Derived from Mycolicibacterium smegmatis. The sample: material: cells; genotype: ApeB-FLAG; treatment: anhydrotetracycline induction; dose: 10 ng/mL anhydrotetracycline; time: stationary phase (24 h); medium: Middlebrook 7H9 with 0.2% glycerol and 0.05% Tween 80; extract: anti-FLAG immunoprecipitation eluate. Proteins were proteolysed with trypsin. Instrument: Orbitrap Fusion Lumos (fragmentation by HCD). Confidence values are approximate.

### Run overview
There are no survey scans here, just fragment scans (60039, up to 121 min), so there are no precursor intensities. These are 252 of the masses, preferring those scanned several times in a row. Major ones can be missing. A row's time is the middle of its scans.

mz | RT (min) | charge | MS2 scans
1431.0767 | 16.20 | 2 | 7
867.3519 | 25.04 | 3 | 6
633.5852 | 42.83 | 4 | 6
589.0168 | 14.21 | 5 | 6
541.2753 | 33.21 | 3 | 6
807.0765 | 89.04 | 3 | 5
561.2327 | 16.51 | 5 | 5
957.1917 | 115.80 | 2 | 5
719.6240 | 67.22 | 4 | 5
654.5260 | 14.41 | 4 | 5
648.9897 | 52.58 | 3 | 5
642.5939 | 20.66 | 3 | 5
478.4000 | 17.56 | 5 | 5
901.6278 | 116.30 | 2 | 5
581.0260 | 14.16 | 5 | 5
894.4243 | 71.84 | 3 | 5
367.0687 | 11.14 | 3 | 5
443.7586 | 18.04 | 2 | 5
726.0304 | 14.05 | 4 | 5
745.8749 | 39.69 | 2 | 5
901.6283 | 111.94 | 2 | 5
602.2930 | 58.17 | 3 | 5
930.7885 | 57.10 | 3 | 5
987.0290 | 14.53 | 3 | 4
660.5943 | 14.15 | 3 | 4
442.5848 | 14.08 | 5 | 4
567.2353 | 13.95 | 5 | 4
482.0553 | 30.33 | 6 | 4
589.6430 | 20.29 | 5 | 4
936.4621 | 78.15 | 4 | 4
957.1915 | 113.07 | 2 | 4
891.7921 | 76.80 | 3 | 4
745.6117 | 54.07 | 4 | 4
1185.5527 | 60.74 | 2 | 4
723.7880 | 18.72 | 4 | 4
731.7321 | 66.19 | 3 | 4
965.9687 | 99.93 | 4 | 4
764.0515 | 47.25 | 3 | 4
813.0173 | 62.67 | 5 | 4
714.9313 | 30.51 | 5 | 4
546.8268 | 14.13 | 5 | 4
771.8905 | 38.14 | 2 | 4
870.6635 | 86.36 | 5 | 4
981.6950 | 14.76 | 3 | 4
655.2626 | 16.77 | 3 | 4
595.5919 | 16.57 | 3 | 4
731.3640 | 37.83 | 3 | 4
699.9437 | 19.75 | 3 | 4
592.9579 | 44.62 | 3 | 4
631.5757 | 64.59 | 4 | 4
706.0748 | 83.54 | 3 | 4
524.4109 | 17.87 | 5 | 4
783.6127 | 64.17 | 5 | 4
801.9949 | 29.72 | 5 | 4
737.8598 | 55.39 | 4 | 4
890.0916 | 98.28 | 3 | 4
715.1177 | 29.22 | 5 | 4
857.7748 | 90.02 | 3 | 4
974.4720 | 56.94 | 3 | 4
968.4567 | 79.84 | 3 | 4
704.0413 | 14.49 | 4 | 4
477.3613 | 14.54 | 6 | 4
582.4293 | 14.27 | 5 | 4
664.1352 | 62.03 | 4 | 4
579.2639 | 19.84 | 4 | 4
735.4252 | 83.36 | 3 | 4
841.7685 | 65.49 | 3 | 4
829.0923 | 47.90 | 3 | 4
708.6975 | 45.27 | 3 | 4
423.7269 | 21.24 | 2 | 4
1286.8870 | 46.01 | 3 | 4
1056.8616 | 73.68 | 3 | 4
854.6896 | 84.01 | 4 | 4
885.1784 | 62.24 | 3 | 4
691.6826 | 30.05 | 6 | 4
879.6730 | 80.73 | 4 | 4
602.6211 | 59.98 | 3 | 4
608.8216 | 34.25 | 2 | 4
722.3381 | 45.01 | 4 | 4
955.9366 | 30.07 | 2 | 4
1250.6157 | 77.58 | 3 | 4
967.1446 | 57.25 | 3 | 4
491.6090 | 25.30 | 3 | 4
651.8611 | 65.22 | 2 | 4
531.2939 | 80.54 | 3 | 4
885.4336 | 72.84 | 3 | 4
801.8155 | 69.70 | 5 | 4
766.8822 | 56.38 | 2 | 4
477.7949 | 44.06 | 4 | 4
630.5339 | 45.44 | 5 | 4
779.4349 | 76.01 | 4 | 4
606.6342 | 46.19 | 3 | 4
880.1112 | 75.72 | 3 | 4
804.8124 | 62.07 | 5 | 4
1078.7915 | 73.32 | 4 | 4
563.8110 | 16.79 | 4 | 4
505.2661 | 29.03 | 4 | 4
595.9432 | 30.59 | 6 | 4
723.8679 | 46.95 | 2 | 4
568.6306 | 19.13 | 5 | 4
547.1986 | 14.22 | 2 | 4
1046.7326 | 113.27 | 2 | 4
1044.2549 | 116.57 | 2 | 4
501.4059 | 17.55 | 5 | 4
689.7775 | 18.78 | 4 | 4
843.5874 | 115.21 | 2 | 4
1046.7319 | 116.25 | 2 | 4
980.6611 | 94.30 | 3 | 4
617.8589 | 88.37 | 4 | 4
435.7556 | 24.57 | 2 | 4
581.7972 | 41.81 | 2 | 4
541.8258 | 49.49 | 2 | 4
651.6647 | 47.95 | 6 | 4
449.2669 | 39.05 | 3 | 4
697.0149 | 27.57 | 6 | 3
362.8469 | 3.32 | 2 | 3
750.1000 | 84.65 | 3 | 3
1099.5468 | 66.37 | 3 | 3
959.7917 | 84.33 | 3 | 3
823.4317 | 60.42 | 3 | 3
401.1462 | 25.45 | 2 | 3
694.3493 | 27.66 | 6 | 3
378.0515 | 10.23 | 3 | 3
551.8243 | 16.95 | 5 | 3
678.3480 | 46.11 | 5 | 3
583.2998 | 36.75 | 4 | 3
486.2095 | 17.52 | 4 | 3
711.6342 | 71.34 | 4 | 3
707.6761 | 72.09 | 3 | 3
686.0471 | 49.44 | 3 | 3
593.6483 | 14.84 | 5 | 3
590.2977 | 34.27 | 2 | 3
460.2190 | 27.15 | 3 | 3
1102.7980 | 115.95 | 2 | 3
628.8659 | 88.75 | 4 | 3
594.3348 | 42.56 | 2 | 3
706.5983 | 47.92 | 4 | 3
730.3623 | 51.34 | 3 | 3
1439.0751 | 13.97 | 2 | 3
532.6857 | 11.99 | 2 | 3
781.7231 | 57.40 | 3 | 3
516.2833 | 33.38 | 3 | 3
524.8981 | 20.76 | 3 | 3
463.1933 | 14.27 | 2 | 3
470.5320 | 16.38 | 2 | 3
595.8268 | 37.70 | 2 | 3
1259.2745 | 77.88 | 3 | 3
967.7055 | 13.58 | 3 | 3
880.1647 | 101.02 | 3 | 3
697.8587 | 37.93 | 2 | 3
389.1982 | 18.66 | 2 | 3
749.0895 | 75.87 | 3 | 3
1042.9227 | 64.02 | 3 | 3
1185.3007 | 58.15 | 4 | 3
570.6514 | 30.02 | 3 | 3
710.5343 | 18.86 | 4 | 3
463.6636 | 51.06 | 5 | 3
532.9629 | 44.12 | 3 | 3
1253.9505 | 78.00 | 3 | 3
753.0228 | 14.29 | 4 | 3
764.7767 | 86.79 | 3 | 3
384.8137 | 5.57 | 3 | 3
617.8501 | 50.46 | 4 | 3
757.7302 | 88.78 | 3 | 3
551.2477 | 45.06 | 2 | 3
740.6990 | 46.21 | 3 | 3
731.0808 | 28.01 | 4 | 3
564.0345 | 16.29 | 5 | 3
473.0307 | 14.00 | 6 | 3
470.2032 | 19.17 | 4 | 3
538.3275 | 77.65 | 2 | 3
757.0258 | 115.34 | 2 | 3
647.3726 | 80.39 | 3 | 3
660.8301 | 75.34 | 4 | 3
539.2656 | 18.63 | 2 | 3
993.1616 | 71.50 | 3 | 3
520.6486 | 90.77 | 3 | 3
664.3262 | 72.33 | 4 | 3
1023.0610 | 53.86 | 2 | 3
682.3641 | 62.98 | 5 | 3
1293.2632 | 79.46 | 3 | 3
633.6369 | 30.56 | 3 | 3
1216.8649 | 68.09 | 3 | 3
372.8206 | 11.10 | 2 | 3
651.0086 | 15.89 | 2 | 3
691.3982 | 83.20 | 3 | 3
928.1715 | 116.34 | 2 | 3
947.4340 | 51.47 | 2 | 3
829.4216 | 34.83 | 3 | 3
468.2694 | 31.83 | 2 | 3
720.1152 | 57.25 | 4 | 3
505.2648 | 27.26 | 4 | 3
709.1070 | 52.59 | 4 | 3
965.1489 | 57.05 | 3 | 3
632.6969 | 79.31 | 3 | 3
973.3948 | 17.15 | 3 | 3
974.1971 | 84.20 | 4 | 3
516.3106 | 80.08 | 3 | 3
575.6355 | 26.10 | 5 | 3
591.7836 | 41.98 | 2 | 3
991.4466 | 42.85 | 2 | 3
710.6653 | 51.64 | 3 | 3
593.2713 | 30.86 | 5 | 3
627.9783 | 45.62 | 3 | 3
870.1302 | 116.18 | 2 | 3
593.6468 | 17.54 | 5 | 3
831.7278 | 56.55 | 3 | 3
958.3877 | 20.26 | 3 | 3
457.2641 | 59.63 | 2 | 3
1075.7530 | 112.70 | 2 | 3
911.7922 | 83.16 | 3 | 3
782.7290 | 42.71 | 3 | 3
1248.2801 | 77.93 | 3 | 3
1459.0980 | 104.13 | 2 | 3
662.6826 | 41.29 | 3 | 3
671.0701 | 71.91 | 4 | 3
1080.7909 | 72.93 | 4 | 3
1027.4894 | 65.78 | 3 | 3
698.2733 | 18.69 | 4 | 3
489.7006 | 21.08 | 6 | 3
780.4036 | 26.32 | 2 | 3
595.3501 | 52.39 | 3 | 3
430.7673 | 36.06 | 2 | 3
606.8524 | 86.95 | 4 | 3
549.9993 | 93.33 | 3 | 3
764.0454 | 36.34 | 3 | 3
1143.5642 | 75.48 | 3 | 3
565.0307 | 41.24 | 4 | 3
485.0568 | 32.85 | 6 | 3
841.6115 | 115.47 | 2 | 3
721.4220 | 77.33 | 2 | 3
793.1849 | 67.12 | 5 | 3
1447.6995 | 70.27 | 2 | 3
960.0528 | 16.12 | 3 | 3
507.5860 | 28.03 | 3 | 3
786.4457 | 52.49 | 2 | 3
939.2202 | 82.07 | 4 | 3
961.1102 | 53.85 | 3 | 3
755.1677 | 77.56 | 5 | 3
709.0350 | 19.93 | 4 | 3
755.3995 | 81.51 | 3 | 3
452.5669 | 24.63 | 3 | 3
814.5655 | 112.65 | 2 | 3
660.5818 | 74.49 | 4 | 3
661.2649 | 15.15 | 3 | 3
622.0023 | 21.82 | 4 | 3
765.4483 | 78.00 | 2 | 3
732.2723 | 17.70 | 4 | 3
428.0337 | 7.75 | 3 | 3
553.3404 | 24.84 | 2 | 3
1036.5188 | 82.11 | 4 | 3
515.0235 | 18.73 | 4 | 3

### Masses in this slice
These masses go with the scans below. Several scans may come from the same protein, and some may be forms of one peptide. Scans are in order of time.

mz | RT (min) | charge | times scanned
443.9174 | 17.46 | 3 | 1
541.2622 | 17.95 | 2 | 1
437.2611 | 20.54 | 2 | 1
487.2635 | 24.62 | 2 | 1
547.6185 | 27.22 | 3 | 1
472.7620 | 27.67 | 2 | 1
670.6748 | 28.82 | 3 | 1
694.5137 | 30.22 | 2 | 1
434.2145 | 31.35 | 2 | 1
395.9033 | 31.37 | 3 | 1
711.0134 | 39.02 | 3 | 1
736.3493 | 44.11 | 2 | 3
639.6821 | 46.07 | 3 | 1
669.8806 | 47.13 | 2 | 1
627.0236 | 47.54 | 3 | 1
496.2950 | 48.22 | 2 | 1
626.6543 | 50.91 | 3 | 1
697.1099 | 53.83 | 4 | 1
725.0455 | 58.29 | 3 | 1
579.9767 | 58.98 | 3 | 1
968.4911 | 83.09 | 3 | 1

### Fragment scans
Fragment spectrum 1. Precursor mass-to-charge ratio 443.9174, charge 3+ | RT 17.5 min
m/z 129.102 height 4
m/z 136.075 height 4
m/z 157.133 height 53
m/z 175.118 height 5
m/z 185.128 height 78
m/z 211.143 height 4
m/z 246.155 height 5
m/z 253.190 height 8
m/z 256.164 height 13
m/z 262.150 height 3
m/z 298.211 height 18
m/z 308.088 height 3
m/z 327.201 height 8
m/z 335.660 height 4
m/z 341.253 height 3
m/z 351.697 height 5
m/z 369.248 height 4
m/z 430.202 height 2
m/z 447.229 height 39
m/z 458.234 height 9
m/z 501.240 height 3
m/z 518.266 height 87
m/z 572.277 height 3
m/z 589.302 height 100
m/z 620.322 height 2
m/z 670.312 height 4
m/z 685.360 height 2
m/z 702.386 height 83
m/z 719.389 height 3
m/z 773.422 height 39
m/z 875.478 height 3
Peak identities: 620.322 [y5] | 719.389 [y6 +V] | 875.478 [y8 +GV] | 129.102 [y1-H2O]
Top hit: AQAALGVVESEKK (high)
Further peaks fit a co-eluting peptide: IALAAGQSR, 2+, precursor 443.76. Ions: 175.118 [y1] | 185.128 [b2] | 262.150 [y2] | 298.211 [b3] | 369.248 [b4] | 447.229 [y4] | 518.266 [y5] | 589.302 [y6] | 702.386 [y7] | 773.422 [y8]

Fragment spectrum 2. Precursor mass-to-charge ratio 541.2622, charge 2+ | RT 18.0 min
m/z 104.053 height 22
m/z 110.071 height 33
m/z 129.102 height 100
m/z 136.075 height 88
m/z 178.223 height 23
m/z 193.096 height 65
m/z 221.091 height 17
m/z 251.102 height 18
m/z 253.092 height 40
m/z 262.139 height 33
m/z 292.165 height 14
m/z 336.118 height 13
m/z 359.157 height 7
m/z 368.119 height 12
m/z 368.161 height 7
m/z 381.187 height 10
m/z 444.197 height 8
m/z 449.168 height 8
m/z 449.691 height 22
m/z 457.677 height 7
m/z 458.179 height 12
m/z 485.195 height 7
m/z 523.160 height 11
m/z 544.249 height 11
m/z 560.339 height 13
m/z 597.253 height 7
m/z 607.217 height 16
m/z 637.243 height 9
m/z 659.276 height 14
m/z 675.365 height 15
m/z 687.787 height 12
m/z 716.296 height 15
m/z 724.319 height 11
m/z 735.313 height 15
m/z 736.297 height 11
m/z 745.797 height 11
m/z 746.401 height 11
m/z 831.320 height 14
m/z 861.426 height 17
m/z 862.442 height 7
Peak identities: 560.339 [y6] | 675.365 [y7 +D] | 746.401 [y8 +A] | 861.426 [y9 +D] | 221.091 [b2 +GY] | 336.118 [b3 +D] | 129.102 [y1-H2O] | 193.096 [a2] | 359.157 [internal ADTA] | 136.075 [Imm-Y]
Top hit: GYDADTAAAVK (high)

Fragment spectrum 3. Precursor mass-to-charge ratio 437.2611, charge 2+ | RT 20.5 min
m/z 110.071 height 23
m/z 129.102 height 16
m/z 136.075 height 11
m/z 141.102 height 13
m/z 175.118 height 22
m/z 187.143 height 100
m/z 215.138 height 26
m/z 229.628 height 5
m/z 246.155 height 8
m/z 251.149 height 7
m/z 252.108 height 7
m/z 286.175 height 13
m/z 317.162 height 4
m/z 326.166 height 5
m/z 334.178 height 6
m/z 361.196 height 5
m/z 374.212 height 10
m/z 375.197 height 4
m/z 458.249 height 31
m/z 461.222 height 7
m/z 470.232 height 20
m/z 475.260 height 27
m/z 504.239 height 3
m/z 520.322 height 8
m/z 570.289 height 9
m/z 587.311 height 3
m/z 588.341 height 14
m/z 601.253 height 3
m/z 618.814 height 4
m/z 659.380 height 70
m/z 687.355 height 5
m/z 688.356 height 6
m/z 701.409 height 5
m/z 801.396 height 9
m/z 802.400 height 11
Peak identities: 175.118 [y1 +R] | 246.155 [y2 +A] | 374.212 [y4 +GA] | 475.260 [y5 +T] | 588.341 [y6 +I] | 659.380 [y7 +A] | 215.138 [b2 +TI] | 286.175 [b3 +A] | 187.143 [a2]
Top hit: TIAITGAAR (very high)

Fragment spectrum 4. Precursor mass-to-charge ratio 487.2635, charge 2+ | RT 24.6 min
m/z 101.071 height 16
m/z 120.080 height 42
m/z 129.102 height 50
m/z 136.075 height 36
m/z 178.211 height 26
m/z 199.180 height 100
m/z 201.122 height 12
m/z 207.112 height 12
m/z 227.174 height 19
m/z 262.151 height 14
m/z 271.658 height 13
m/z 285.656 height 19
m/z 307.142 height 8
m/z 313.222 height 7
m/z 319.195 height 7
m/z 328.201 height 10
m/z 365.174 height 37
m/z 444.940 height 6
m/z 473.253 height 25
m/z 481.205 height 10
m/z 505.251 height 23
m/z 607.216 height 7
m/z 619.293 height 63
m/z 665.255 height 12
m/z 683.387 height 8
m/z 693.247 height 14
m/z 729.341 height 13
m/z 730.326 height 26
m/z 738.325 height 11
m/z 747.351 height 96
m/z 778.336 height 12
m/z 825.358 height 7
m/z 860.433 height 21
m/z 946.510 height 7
Peak identities: 262.151 [y2 +SR] | 505.251 [y4 +GW] | 619.293 [y5 +N] | 747.351 [y6 +Q] | 860.433 [y7 +L] | 227.174 [b2 +IL] | 729.341 [y6-H2O] | 730.326 [y6-NH3] | 365.174 [y6-H2O++] | 199.180 [a2] | 101.071 [Imm-Q]
Top hit: ILQNGWSR (very high)

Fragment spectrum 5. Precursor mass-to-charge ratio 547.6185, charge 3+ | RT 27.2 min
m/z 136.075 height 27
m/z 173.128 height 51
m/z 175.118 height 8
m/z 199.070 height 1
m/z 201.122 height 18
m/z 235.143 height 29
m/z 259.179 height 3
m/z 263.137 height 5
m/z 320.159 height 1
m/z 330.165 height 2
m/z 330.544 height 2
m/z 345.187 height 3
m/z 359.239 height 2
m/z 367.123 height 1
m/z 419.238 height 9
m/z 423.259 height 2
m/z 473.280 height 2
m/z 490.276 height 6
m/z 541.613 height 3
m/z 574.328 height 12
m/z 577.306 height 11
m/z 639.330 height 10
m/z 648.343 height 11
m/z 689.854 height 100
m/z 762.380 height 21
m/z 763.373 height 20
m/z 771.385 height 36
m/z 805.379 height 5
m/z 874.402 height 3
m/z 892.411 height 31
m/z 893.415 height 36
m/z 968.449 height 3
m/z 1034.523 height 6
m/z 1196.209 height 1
Peak identities: 175.118 [y1 +R] | 359.239 [y3 +AL] | 473.280 [y4 +N] | 574.328 [y5 +T] | 1034.523 [y9] | 639.330 [y11++ +SR] | 689.854 [y12++ +T] | 771.385 [y13++ +Y] | 263.137 [b2 +VY] | 762.380 [y13-H2O++] | 235.143 [a2] | 541.613 [prec-H2O+++] | 345.187 [internal TSR] | 136.075 [Imm-Y]
Top hit: VYTSRPFTDTNALR (very high)
Further peaks fit a co-eluting peptide: TVEDASAPFR, 2+, precursor 546.77. Ions: 201.122 [b2] | 330.165 [b3] | 419.238 [y3] | 490.276 [y4] | 577.306 [y5] | 648.343 [y6] | 763.373 [y7] | 892.411 [y8]

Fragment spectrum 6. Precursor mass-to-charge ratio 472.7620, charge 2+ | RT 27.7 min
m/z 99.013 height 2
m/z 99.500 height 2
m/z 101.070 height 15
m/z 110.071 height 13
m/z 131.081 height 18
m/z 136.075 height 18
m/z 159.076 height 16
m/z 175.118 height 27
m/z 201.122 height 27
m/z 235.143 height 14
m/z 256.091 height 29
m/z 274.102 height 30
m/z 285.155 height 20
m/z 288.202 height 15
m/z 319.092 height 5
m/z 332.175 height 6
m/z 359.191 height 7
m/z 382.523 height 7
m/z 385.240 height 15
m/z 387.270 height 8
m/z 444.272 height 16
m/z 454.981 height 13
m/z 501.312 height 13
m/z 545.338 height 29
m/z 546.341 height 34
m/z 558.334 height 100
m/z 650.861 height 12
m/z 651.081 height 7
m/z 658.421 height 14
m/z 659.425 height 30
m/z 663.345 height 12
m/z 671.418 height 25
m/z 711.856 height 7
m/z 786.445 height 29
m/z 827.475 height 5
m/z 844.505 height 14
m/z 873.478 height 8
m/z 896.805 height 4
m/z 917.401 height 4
Peak identities: 175.118 [y1 +R] | 288.202 [y2 +L] | 387.270 [y3 +V] | 501.312 [y4 +N] | 558.334 [y5 +G] | 671.418 [y6 +I] | 786.445 [y7 +D] | 873.478 [y8 +S] | 159.076 [b2 +AS] | 274.102 [b3 +D] | 256.091 [b3-H2O] | 131.081 [a2] | 285.155 [internal IGN]
Top hit: ASDIGNVLR (very high)

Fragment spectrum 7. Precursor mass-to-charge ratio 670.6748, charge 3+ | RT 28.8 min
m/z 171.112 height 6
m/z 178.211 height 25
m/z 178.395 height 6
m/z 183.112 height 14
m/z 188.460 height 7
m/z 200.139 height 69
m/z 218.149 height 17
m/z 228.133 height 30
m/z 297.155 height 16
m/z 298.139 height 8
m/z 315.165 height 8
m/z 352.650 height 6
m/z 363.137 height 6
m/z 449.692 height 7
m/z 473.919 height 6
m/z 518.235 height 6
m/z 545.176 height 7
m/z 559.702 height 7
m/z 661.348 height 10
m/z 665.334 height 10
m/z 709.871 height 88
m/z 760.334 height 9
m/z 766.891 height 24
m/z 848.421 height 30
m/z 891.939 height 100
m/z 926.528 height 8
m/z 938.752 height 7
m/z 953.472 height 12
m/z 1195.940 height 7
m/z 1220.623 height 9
Peak identities: 218.149 [y2 +AK] | 1220.623 [y12] | 661.348 [y13++ +T] | 709.871 [y14++ +P] | 766.891 [y15++ +N] | 848.421 [y16++ +Y] | 891.939 [y17++ +S] | 228.133 [b2 +NL] | 315.165 [b3 +S] | 297.155 [b3-H2O] | 298.139 [b3-NH3] | 200.139 [a2]
Top hit: NLSYNPTGSGAGREQFIAK (high)

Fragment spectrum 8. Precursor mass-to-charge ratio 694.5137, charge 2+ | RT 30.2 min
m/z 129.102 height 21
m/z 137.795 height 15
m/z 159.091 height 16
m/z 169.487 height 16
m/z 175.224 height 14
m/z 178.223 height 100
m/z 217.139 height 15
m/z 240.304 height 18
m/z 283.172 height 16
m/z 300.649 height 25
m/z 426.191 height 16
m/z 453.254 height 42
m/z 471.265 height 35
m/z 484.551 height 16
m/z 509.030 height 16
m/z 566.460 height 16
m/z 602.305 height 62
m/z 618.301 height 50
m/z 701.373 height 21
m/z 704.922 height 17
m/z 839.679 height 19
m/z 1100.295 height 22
Peak identities: nothing assigned
Top hit: not identified

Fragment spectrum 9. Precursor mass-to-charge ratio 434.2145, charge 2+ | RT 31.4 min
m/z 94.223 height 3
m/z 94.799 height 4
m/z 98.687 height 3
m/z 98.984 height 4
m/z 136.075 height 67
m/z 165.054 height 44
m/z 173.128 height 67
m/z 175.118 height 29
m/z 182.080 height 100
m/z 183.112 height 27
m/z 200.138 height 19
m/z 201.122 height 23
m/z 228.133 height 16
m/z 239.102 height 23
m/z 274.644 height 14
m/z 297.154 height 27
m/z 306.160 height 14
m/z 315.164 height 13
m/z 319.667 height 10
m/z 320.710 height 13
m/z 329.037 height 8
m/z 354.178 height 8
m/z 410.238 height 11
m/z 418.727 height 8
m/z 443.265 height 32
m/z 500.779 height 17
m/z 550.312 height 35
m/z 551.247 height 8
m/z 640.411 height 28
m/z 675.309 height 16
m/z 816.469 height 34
Peak identities: nothing assigned
Top hit: no peptide assigned

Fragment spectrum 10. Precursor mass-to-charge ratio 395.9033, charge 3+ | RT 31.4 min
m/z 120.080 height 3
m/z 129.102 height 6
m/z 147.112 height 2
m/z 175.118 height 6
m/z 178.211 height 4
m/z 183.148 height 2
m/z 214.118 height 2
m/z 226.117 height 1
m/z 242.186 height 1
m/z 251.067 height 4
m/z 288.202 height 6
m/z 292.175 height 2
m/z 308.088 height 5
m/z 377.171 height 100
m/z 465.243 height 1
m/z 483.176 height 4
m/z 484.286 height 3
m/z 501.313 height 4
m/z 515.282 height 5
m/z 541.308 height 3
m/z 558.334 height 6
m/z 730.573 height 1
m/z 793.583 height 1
Relative to scan 6, the neutral mass is about 241.18 Da heavier. The peaks in common include scan 6's y1, y2, y4 and y5. Shifted by that mass: scan 6's b3 to 515.282 (b5 here).
Peak identities: 175.118 [y1 +R] | 288.202 [y2 +L] | 501.313 [y4 +NV] | 558.334 [y5 +G] | 242.186 [b2 +IK] | 515.282 [b5 +ASD] | 484.286 [y4-NH3] | 541.308 [y5-NH3]
Top hit: IKASDIGNVLR (very high)

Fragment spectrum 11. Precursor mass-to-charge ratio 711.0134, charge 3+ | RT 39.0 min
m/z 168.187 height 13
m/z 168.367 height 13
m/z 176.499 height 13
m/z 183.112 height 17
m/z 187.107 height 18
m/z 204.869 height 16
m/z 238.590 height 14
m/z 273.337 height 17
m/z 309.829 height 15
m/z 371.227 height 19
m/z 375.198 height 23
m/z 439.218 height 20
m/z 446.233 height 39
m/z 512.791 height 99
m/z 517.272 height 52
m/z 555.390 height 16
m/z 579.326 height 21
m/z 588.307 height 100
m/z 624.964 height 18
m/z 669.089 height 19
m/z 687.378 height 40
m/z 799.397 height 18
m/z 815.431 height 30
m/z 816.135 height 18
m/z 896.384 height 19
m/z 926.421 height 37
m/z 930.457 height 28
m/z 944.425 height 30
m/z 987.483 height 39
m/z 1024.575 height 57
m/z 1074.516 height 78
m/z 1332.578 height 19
Peak identities: 375.198 [y3 +AER] | 446.233 [y4 +A] | 517.272 [y5 +A] | 588.307 [y6 +A] | 687.378 [y7 +V] | 815.431 [y8 +Q] | 930.457 [y9 +D] | 987.483 [y10 +G] | 1074.516 [y11 +S] | 944.425 [b10] | 439.218 [b4-NH3] | 926.421 [b10-H2O]
Top hit: QVDIAGSDSALSGDQVAAAAER (high)

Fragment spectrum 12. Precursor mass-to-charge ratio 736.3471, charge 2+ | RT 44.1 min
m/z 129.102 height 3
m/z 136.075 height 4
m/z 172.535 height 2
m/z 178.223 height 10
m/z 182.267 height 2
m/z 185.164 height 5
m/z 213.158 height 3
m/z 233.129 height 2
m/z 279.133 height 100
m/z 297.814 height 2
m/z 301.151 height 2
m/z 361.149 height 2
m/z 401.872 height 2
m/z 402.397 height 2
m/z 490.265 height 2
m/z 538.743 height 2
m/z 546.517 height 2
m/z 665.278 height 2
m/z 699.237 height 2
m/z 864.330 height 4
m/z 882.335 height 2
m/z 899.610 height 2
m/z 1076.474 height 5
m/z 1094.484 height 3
Peak identities: nothing assigned
Top hit: no reliable match

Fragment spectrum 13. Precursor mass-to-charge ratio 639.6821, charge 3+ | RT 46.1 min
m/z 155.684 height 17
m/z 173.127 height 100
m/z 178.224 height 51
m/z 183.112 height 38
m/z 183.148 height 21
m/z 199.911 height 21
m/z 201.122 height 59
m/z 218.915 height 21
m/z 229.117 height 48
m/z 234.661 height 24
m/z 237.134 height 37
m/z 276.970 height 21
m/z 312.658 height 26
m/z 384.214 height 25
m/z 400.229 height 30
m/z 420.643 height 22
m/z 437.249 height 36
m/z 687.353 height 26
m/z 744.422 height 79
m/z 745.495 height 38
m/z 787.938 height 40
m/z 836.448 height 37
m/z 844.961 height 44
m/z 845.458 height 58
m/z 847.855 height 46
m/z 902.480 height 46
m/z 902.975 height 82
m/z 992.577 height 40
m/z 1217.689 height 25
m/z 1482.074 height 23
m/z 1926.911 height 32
Peak identities: 744.422 [y14++] | 787.938 [y15++ +S] | 844.961 [y16++ +N] | 902.480 [y17++ +D] | 229.117 [b2 +ID] | 836.448 [y16-NH3++] | 201.122 [a2] | 845.458 [y16++ isotope] | 902.975 [y17++ isotope]
Top hit: IDNSPAAEKSFALIEIAK (low)

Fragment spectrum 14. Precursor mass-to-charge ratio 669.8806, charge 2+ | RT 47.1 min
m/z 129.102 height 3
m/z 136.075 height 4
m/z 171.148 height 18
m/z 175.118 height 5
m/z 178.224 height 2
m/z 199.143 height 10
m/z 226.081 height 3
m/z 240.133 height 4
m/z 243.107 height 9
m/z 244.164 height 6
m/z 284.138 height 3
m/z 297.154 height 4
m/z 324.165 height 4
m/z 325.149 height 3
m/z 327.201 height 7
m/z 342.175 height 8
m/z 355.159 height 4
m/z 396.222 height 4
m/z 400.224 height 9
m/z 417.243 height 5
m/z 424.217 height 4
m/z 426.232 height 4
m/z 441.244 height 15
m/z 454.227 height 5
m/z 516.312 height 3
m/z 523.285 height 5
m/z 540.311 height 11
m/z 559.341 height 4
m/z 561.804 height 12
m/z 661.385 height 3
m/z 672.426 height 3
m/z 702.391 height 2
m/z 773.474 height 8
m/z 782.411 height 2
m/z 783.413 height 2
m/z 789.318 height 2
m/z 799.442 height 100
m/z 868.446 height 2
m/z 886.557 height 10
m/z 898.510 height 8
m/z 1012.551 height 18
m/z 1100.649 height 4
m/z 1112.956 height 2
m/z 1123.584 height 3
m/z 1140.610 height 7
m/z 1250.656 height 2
Peak identities: 175.118 [y1 +R] | 417.243 [y3 +LE] | 516.312 [y4 +V] | 702.391 [y5 +W] | 799.442 [y6 +P] | 400.224 [y6++] | 898.510 [y7 +V] | 1012.551 [y8 +N] | 1140.610 [y9 +Q] | 199.143 [b2 +VV] | 327.201 [b3 +Q] | 441.244 [b4 +N] | 540.311 [b5 +V] | 782.411 [y6-NH3] | 1123.584 [y9-NH3] | 561.804 [y9-H2O++] | 424.217 [b4-NH3] | 523.285 [b5-NH3] | 171.148 [a2] | 243.107 [internal QN] | 284.138 [internal PW] | 342.175 [internal VQN] | 783.413 [y6-NH3 isotope]
Top hit: VVQNVPWVLER (very high)

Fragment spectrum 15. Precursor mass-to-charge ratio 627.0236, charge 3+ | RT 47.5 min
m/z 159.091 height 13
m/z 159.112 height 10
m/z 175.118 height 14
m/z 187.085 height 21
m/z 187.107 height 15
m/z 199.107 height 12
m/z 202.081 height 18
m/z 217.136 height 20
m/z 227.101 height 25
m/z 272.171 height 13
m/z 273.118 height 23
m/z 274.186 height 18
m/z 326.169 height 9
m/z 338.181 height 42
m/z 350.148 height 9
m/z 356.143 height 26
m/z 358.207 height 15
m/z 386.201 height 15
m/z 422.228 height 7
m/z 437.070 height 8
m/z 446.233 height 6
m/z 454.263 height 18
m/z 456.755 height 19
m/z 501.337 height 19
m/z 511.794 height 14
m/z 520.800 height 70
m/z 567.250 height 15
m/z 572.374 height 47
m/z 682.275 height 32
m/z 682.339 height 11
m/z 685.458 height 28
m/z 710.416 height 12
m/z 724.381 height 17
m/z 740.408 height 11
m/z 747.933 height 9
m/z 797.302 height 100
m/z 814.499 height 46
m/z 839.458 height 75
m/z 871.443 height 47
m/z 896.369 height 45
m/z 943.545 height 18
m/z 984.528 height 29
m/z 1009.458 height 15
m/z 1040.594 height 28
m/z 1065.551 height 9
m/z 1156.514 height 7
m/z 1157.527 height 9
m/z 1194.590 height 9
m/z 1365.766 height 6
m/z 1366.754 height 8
Peak identities: 501.337 [y5] | 572.374 [y6 +A] | 685.458 [y7 +I] | 814.499 [y8 +E] | 943.545 [y9 +E] | 1040.594 [y10 +P] | 520.800 [y10++] | 1365.766 [y13 +PVE] | 202.081 [b3 +SGG] | 273.118 [b4 +A] | 386.201 [b5 +I] | 710.416 [b8 +KPV] | 839.458 [b9 +E] | 1065.551 [b11 +PE] | 1194.590 [b12 +E] | 511.794 [y10-H2O++] | 358.207 [a5] | 326.169 [internal PVE] | 356.143 [internal EPE] | 454.263 [internal KPVE]
Top hit: SGGAIKPVEPEEIAAAIVK (very high)

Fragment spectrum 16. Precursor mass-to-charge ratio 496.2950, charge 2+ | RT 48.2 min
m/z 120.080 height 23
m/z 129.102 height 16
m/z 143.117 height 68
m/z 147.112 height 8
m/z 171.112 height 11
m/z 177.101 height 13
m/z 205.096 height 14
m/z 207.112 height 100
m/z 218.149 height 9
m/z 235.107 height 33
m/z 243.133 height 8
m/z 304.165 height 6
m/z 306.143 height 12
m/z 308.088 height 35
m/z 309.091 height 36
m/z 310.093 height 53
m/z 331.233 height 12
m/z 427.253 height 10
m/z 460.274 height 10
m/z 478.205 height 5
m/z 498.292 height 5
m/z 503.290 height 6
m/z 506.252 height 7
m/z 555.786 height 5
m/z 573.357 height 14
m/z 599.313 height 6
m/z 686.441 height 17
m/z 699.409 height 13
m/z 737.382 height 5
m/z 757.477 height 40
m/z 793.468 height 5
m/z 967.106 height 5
Peak identities: 147.112 [y1 +K] | 218.149 [y2 +A] | 331.233 [y3 +I] | 460.274 [y4 +E] | 573.357 [y5 +I] | 686.441 [y6 +L] | 757.477 [y7 +A] | 235.107 [b2 +SF] | 306.143 [b3 +A] | 129.102 [y1-H2O] | 207.112 [a2] | 243.133 [internal IE] | 427.253 [internal ALIE] | 120.080 [Imm-F]
Top hit: SFALIEIAK (very high)

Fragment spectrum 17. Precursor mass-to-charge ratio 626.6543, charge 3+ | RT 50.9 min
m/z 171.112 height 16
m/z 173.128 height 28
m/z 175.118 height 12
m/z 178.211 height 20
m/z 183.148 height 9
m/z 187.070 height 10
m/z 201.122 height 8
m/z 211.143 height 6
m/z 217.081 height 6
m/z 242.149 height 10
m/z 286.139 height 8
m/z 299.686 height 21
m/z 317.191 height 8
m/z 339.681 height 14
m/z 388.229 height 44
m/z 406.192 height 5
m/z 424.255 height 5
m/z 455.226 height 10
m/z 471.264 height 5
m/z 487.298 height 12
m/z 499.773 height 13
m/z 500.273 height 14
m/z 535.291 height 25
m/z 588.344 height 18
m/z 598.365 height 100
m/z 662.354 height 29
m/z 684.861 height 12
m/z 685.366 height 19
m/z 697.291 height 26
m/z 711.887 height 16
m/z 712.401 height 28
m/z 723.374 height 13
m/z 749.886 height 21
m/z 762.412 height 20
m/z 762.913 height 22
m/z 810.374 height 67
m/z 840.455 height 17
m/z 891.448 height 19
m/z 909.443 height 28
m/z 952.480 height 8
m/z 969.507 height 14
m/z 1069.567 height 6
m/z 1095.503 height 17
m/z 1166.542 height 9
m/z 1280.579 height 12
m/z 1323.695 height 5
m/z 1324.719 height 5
Peak identities: 175.118 [y1 +R] | 317.191 [y3 +AA] | 388.229 [y4 +A] | 598.365 [y6 +PI] | 299.686 [y6++] | 712.401 [y7 +N] | 969.507 [y10 +ADA] | 697.291 [b5] | 810.374 [b6 +L] | 909.443 [b7 +V] | 455.226 [b7++] | 1095.503 [b9 +AD] | 1166.542 [b10 +A] | 1280.579 [b11 +N] | 952.480 [y10-NH3] | 171.112 [internal VA] | 183.148 [internal PI-CO] | 187.070 [internal AD] | 211.143 [internal PI] | 286.139 [internal VAD] | 424.255 [internal PIAAA]
Top hit: YRFDDLVADANPIAAAR (very high)
Further peaks fit a co-eluting peptide: HRLVLTYDALADEISSETVVNR, 4+, precursor 626.08. Ions: 487.298 [y4] | 588.344 [y5] | 891.448 [y8] | 1069.567 [b9]

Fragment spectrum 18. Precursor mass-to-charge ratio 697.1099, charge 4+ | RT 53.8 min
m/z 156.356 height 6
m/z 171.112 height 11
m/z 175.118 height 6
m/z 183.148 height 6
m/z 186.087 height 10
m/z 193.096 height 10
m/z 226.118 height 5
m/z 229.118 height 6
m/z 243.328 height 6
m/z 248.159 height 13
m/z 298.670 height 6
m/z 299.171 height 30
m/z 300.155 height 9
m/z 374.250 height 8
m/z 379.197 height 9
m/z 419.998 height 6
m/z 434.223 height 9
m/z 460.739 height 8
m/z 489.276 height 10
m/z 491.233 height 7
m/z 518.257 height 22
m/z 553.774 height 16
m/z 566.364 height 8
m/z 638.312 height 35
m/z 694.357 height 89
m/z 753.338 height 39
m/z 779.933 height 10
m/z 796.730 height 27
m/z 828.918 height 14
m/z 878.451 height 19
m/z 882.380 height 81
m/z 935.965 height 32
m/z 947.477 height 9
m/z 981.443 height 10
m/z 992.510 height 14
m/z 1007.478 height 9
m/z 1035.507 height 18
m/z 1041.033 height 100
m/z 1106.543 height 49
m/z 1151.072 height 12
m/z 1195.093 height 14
Peak identities: 175.118 [y1 +R] | 374.250 [y3 +KA] | 489.276 [y4 +D] | 828.918 [y14++] | 878.451 [y15++ +V] | 935.965 [y16++ +D] | 992.510 [y17++ +L] | 1041.033 [y18++ +P] | 694.357 [y18+++] | 1151.072 [y20++ +GY] | 796.730 [y21+++ +S] | 171.112 [b2 +LG] | 299.171 [b3 +Q] | 186.087 [internal GQ] | 229.118 [internal LD]
Top hit: LGQVSGYPLDVTDRESFATFLDKAR (very high)
Further peaks fit a co-eluting peptide: VGDEVHVALDAVEDGFGETK, 3+, precursor 696.34. Ions: 248.159 [y2] | 434.223 [y4] | 638.312 [y6] | 753.338 [y7] | 882.380 [y8] | 981.443 [y9] | 1035.507 [b10] | 1106.543 [b11]

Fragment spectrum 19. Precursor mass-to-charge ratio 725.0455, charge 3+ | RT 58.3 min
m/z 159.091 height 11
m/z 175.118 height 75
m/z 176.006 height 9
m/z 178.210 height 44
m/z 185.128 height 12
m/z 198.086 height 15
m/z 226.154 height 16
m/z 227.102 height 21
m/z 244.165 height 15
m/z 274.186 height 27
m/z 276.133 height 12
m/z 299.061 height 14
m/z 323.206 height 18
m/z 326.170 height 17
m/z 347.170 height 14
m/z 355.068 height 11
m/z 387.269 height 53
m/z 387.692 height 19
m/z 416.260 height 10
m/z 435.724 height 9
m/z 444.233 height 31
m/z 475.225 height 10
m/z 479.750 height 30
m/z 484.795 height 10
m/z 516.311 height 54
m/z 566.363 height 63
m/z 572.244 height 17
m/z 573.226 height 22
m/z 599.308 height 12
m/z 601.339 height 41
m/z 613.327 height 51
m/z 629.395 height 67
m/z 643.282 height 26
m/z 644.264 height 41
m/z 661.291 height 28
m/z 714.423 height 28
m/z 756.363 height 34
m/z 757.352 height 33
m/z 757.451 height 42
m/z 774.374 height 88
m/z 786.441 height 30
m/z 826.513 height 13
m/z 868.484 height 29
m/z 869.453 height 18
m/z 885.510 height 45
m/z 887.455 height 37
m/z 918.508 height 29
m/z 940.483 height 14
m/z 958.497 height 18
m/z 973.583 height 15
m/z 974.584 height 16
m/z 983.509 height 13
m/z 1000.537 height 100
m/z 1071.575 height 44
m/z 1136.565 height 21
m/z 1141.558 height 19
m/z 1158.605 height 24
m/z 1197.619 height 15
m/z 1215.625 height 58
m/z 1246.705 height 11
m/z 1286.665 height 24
Peak identities: 175.118 [y1 +R] | 274.186 [y2 +V] | 387.269 [y3 +L] | 516.311 [y4 +E] | 629.395 [y5 +L] | 757.451 [y6 +Q] | 885.510 [y7 +Q] | 1000.537 [y8 +D] | 1071.575 [y9 +A] | 1158.605 [y10 +S] | 1215.625 [y11 +G] | 1286.665 [y12 +A] | 347.170 [b3 +QAF] | 475.225 [b4 +Q] | 661.291 [b6 +DA] | 774.374 [b7 +L] | 887.455 [b8 +L] | 958.497 [b9 +A] | 868.484 [y7-NH3] | 983.509 [y8-NH3] | 1197.619 [y11-H2O] | 599.308 [y11-H2O++] | 572.244 [b5-H2O] | 573.226 [b5-NH3] | 643.282 [b6-H2O] | 644.264 [b6-NH3] | 756.363 [b7-H2O] | 757.352 [b7-NH3] | 869.453 [b8-H2O] | 940.483 [b9-H2O] | 185.128 [internal AL] | 276.133 [internal FQ]
Top hit: QAFQDALLAGSADQQLELVR (very high)

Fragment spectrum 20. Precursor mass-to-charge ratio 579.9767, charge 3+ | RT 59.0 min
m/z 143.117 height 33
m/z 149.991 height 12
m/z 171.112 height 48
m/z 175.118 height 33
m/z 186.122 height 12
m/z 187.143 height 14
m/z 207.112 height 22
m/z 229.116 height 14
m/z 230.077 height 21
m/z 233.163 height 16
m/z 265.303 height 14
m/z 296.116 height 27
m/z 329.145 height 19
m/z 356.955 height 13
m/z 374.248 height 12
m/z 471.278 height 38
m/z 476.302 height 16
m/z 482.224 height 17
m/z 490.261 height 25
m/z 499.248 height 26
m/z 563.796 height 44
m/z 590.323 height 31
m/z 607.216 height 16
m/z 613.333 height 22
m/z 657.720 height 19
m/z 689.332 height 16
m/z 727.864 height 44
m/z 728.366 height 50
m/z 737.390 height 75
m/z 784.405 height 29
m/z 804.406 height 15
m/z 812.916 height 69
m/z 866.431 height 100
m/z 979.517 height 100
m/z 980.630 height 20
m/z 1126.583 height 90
Peak identities: 175.118 [y1 +R] | 374.248 [y3 +AK] | 590.323 [y5 +DT] | 737.390 [y6 +F] | 866.431 [y7 +E] | 979.517 [y8 +L] | 490.261 [y8++] | 1126.583 [y9 +F] | 563.796 [y9++] | 613.333 [y10++ +V] | 727.864 [y12++ +DN] | 784.405 [y13++ +L] | 812.916 [y14++ +G] | 171.112 [b2 +LG] | 804.406 [y14-NH3++] | 143.117 [a2] | 229.116 [internal LD] | 230.077 [internal DN] | 329.145 [internal DNV] | 728.366 [y12++ isotope]
Top hit: LGLDNVFLEFDTAKR (very high)

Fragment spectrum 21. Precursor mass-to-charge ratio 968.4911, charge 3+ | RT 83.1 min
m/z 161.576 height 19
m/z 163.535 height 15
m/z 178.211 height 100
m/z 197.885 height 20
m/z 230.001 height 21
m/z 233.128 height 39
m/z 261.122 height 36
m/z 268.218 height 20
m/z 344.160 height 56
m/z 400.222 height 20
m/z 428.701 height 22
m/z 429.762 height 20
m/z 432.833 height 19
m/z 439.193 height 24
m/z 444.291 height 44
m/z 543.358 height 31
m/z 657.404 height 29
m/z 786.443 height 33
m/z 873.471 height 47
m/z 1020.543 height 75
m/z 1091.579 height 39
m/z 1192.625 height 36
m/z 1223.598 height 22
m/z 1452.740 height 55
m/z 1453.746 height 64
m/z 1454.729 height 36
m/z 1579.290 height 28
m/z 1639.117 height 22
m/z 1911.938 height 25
Peak identities: 444.291 [y4] | 543.358 [y5 +V] | 657.404 [y6 +N] | 786.443 [y7 +E] | 873.471 [y8 +S] | 1020.543 [y9 +F] | 1091.579 [y10 +A] | 1192.625 [y11 +T] | 1452.740 [y13 +PY] | 1453.746 [y13 isotope]
Top hit: ADGLATTIGGVFNSFPYTAFSENVGLVR (high)

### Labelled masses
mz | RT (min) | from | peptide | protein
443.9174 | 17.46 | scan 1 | AQAALGVVESEKK | Oxidoreductase YqjQ (A0QQI9)
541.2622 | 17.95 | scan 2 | GYDADTAAAVK | pstS
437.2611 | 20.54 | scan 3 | TIAITGAAR | Oxidoreductase YqjQ (A0QQI9)
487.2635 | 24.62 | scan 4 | ILQNGWSR | Xanthine/uracil permease (I7G3I6)
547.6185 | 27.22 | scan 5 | VYTSRPFTDTNALR | Xanthine/uracil permease (I7G3I6)
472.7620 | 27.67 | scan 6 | ASDIGNVLR | Xanthine/uracil permease (I7G3I6)
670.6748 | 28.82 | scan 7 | NLSYNPTGSGAGREQFIAK | pstS
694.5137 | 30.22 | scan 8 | unknown | -
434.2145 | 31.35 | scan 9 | unknown | -
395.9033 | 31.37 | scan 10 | IKASDIGNVLR | Xanthine/uracil permease (I7G3I6)
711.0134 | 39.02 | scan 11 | QVDIAGSDSALSGDQVAAAAER | pstS
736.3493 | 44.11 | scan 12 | unknown | -
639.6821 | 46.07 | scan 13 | IDNSPAAEKSFALIEIAK (uncertain) | Xanthine/uracil permease (I7G3I6), if the peptide is right
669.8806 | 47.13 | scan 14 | VVQNVPWVLER | Xanthine/uracil permease (I7G3I6)
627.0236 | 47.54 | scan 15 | SGGAIKPVEPEEIAAAIVK | Oxidoreductase YqjQ (A0QQI9)
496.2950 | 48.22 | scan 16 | SFALIEIAK | Xanthine/uracil permease (I7G3I6)
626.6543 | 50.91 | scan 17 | YRFDDLVADANPIAAAR | Xanthine/uracil permease (I7G3I6)
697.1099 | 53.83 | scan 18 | LGQVSGYPLDVTDRESFATFLDKAR | Oxidoreductase YqjQ (A0QQI9)
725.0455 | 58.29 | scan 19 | QAFQDALLAGSADQQLELVR | Xanthine/uracil permease (I7G3I6)
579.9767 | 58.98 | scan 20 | LGLDNVFLEFDTAKR | Oxidoreductase YqjQ (A0QQI9)
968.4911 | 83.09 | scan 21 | ADGLATTIGGVFNSFPYTAFSENVGLVR | Xanthine/uracil permease (I7G3I6)

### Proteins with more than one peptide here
- Scans 1, 3, 15, 18 and 20: 5 peptides of Oxidoreductase YqjQ (MSMEG_0771, A0QQI9). These scans cover residues 8-16, 53-77, 198-216, 253-267 and 274-286 of its 286 residues.
- Scans 2, 7 and 11: 3 peptides of Phosphate-binding protein (pstS, A0R4C3). These scans cover residues 87-127 and 330-340 of its 378 residues.
- Scans 4, 5, 6, 10, 14, 16, 17, 19 and 21: 9 peptides of Xanthine/uracil permease (MSMEI_1255, I7G3I6). These scans cover residues 285-323, 476-520, 581-588, 598-606 and 610-626 of its 634 residues. Scan 13 may belong here too.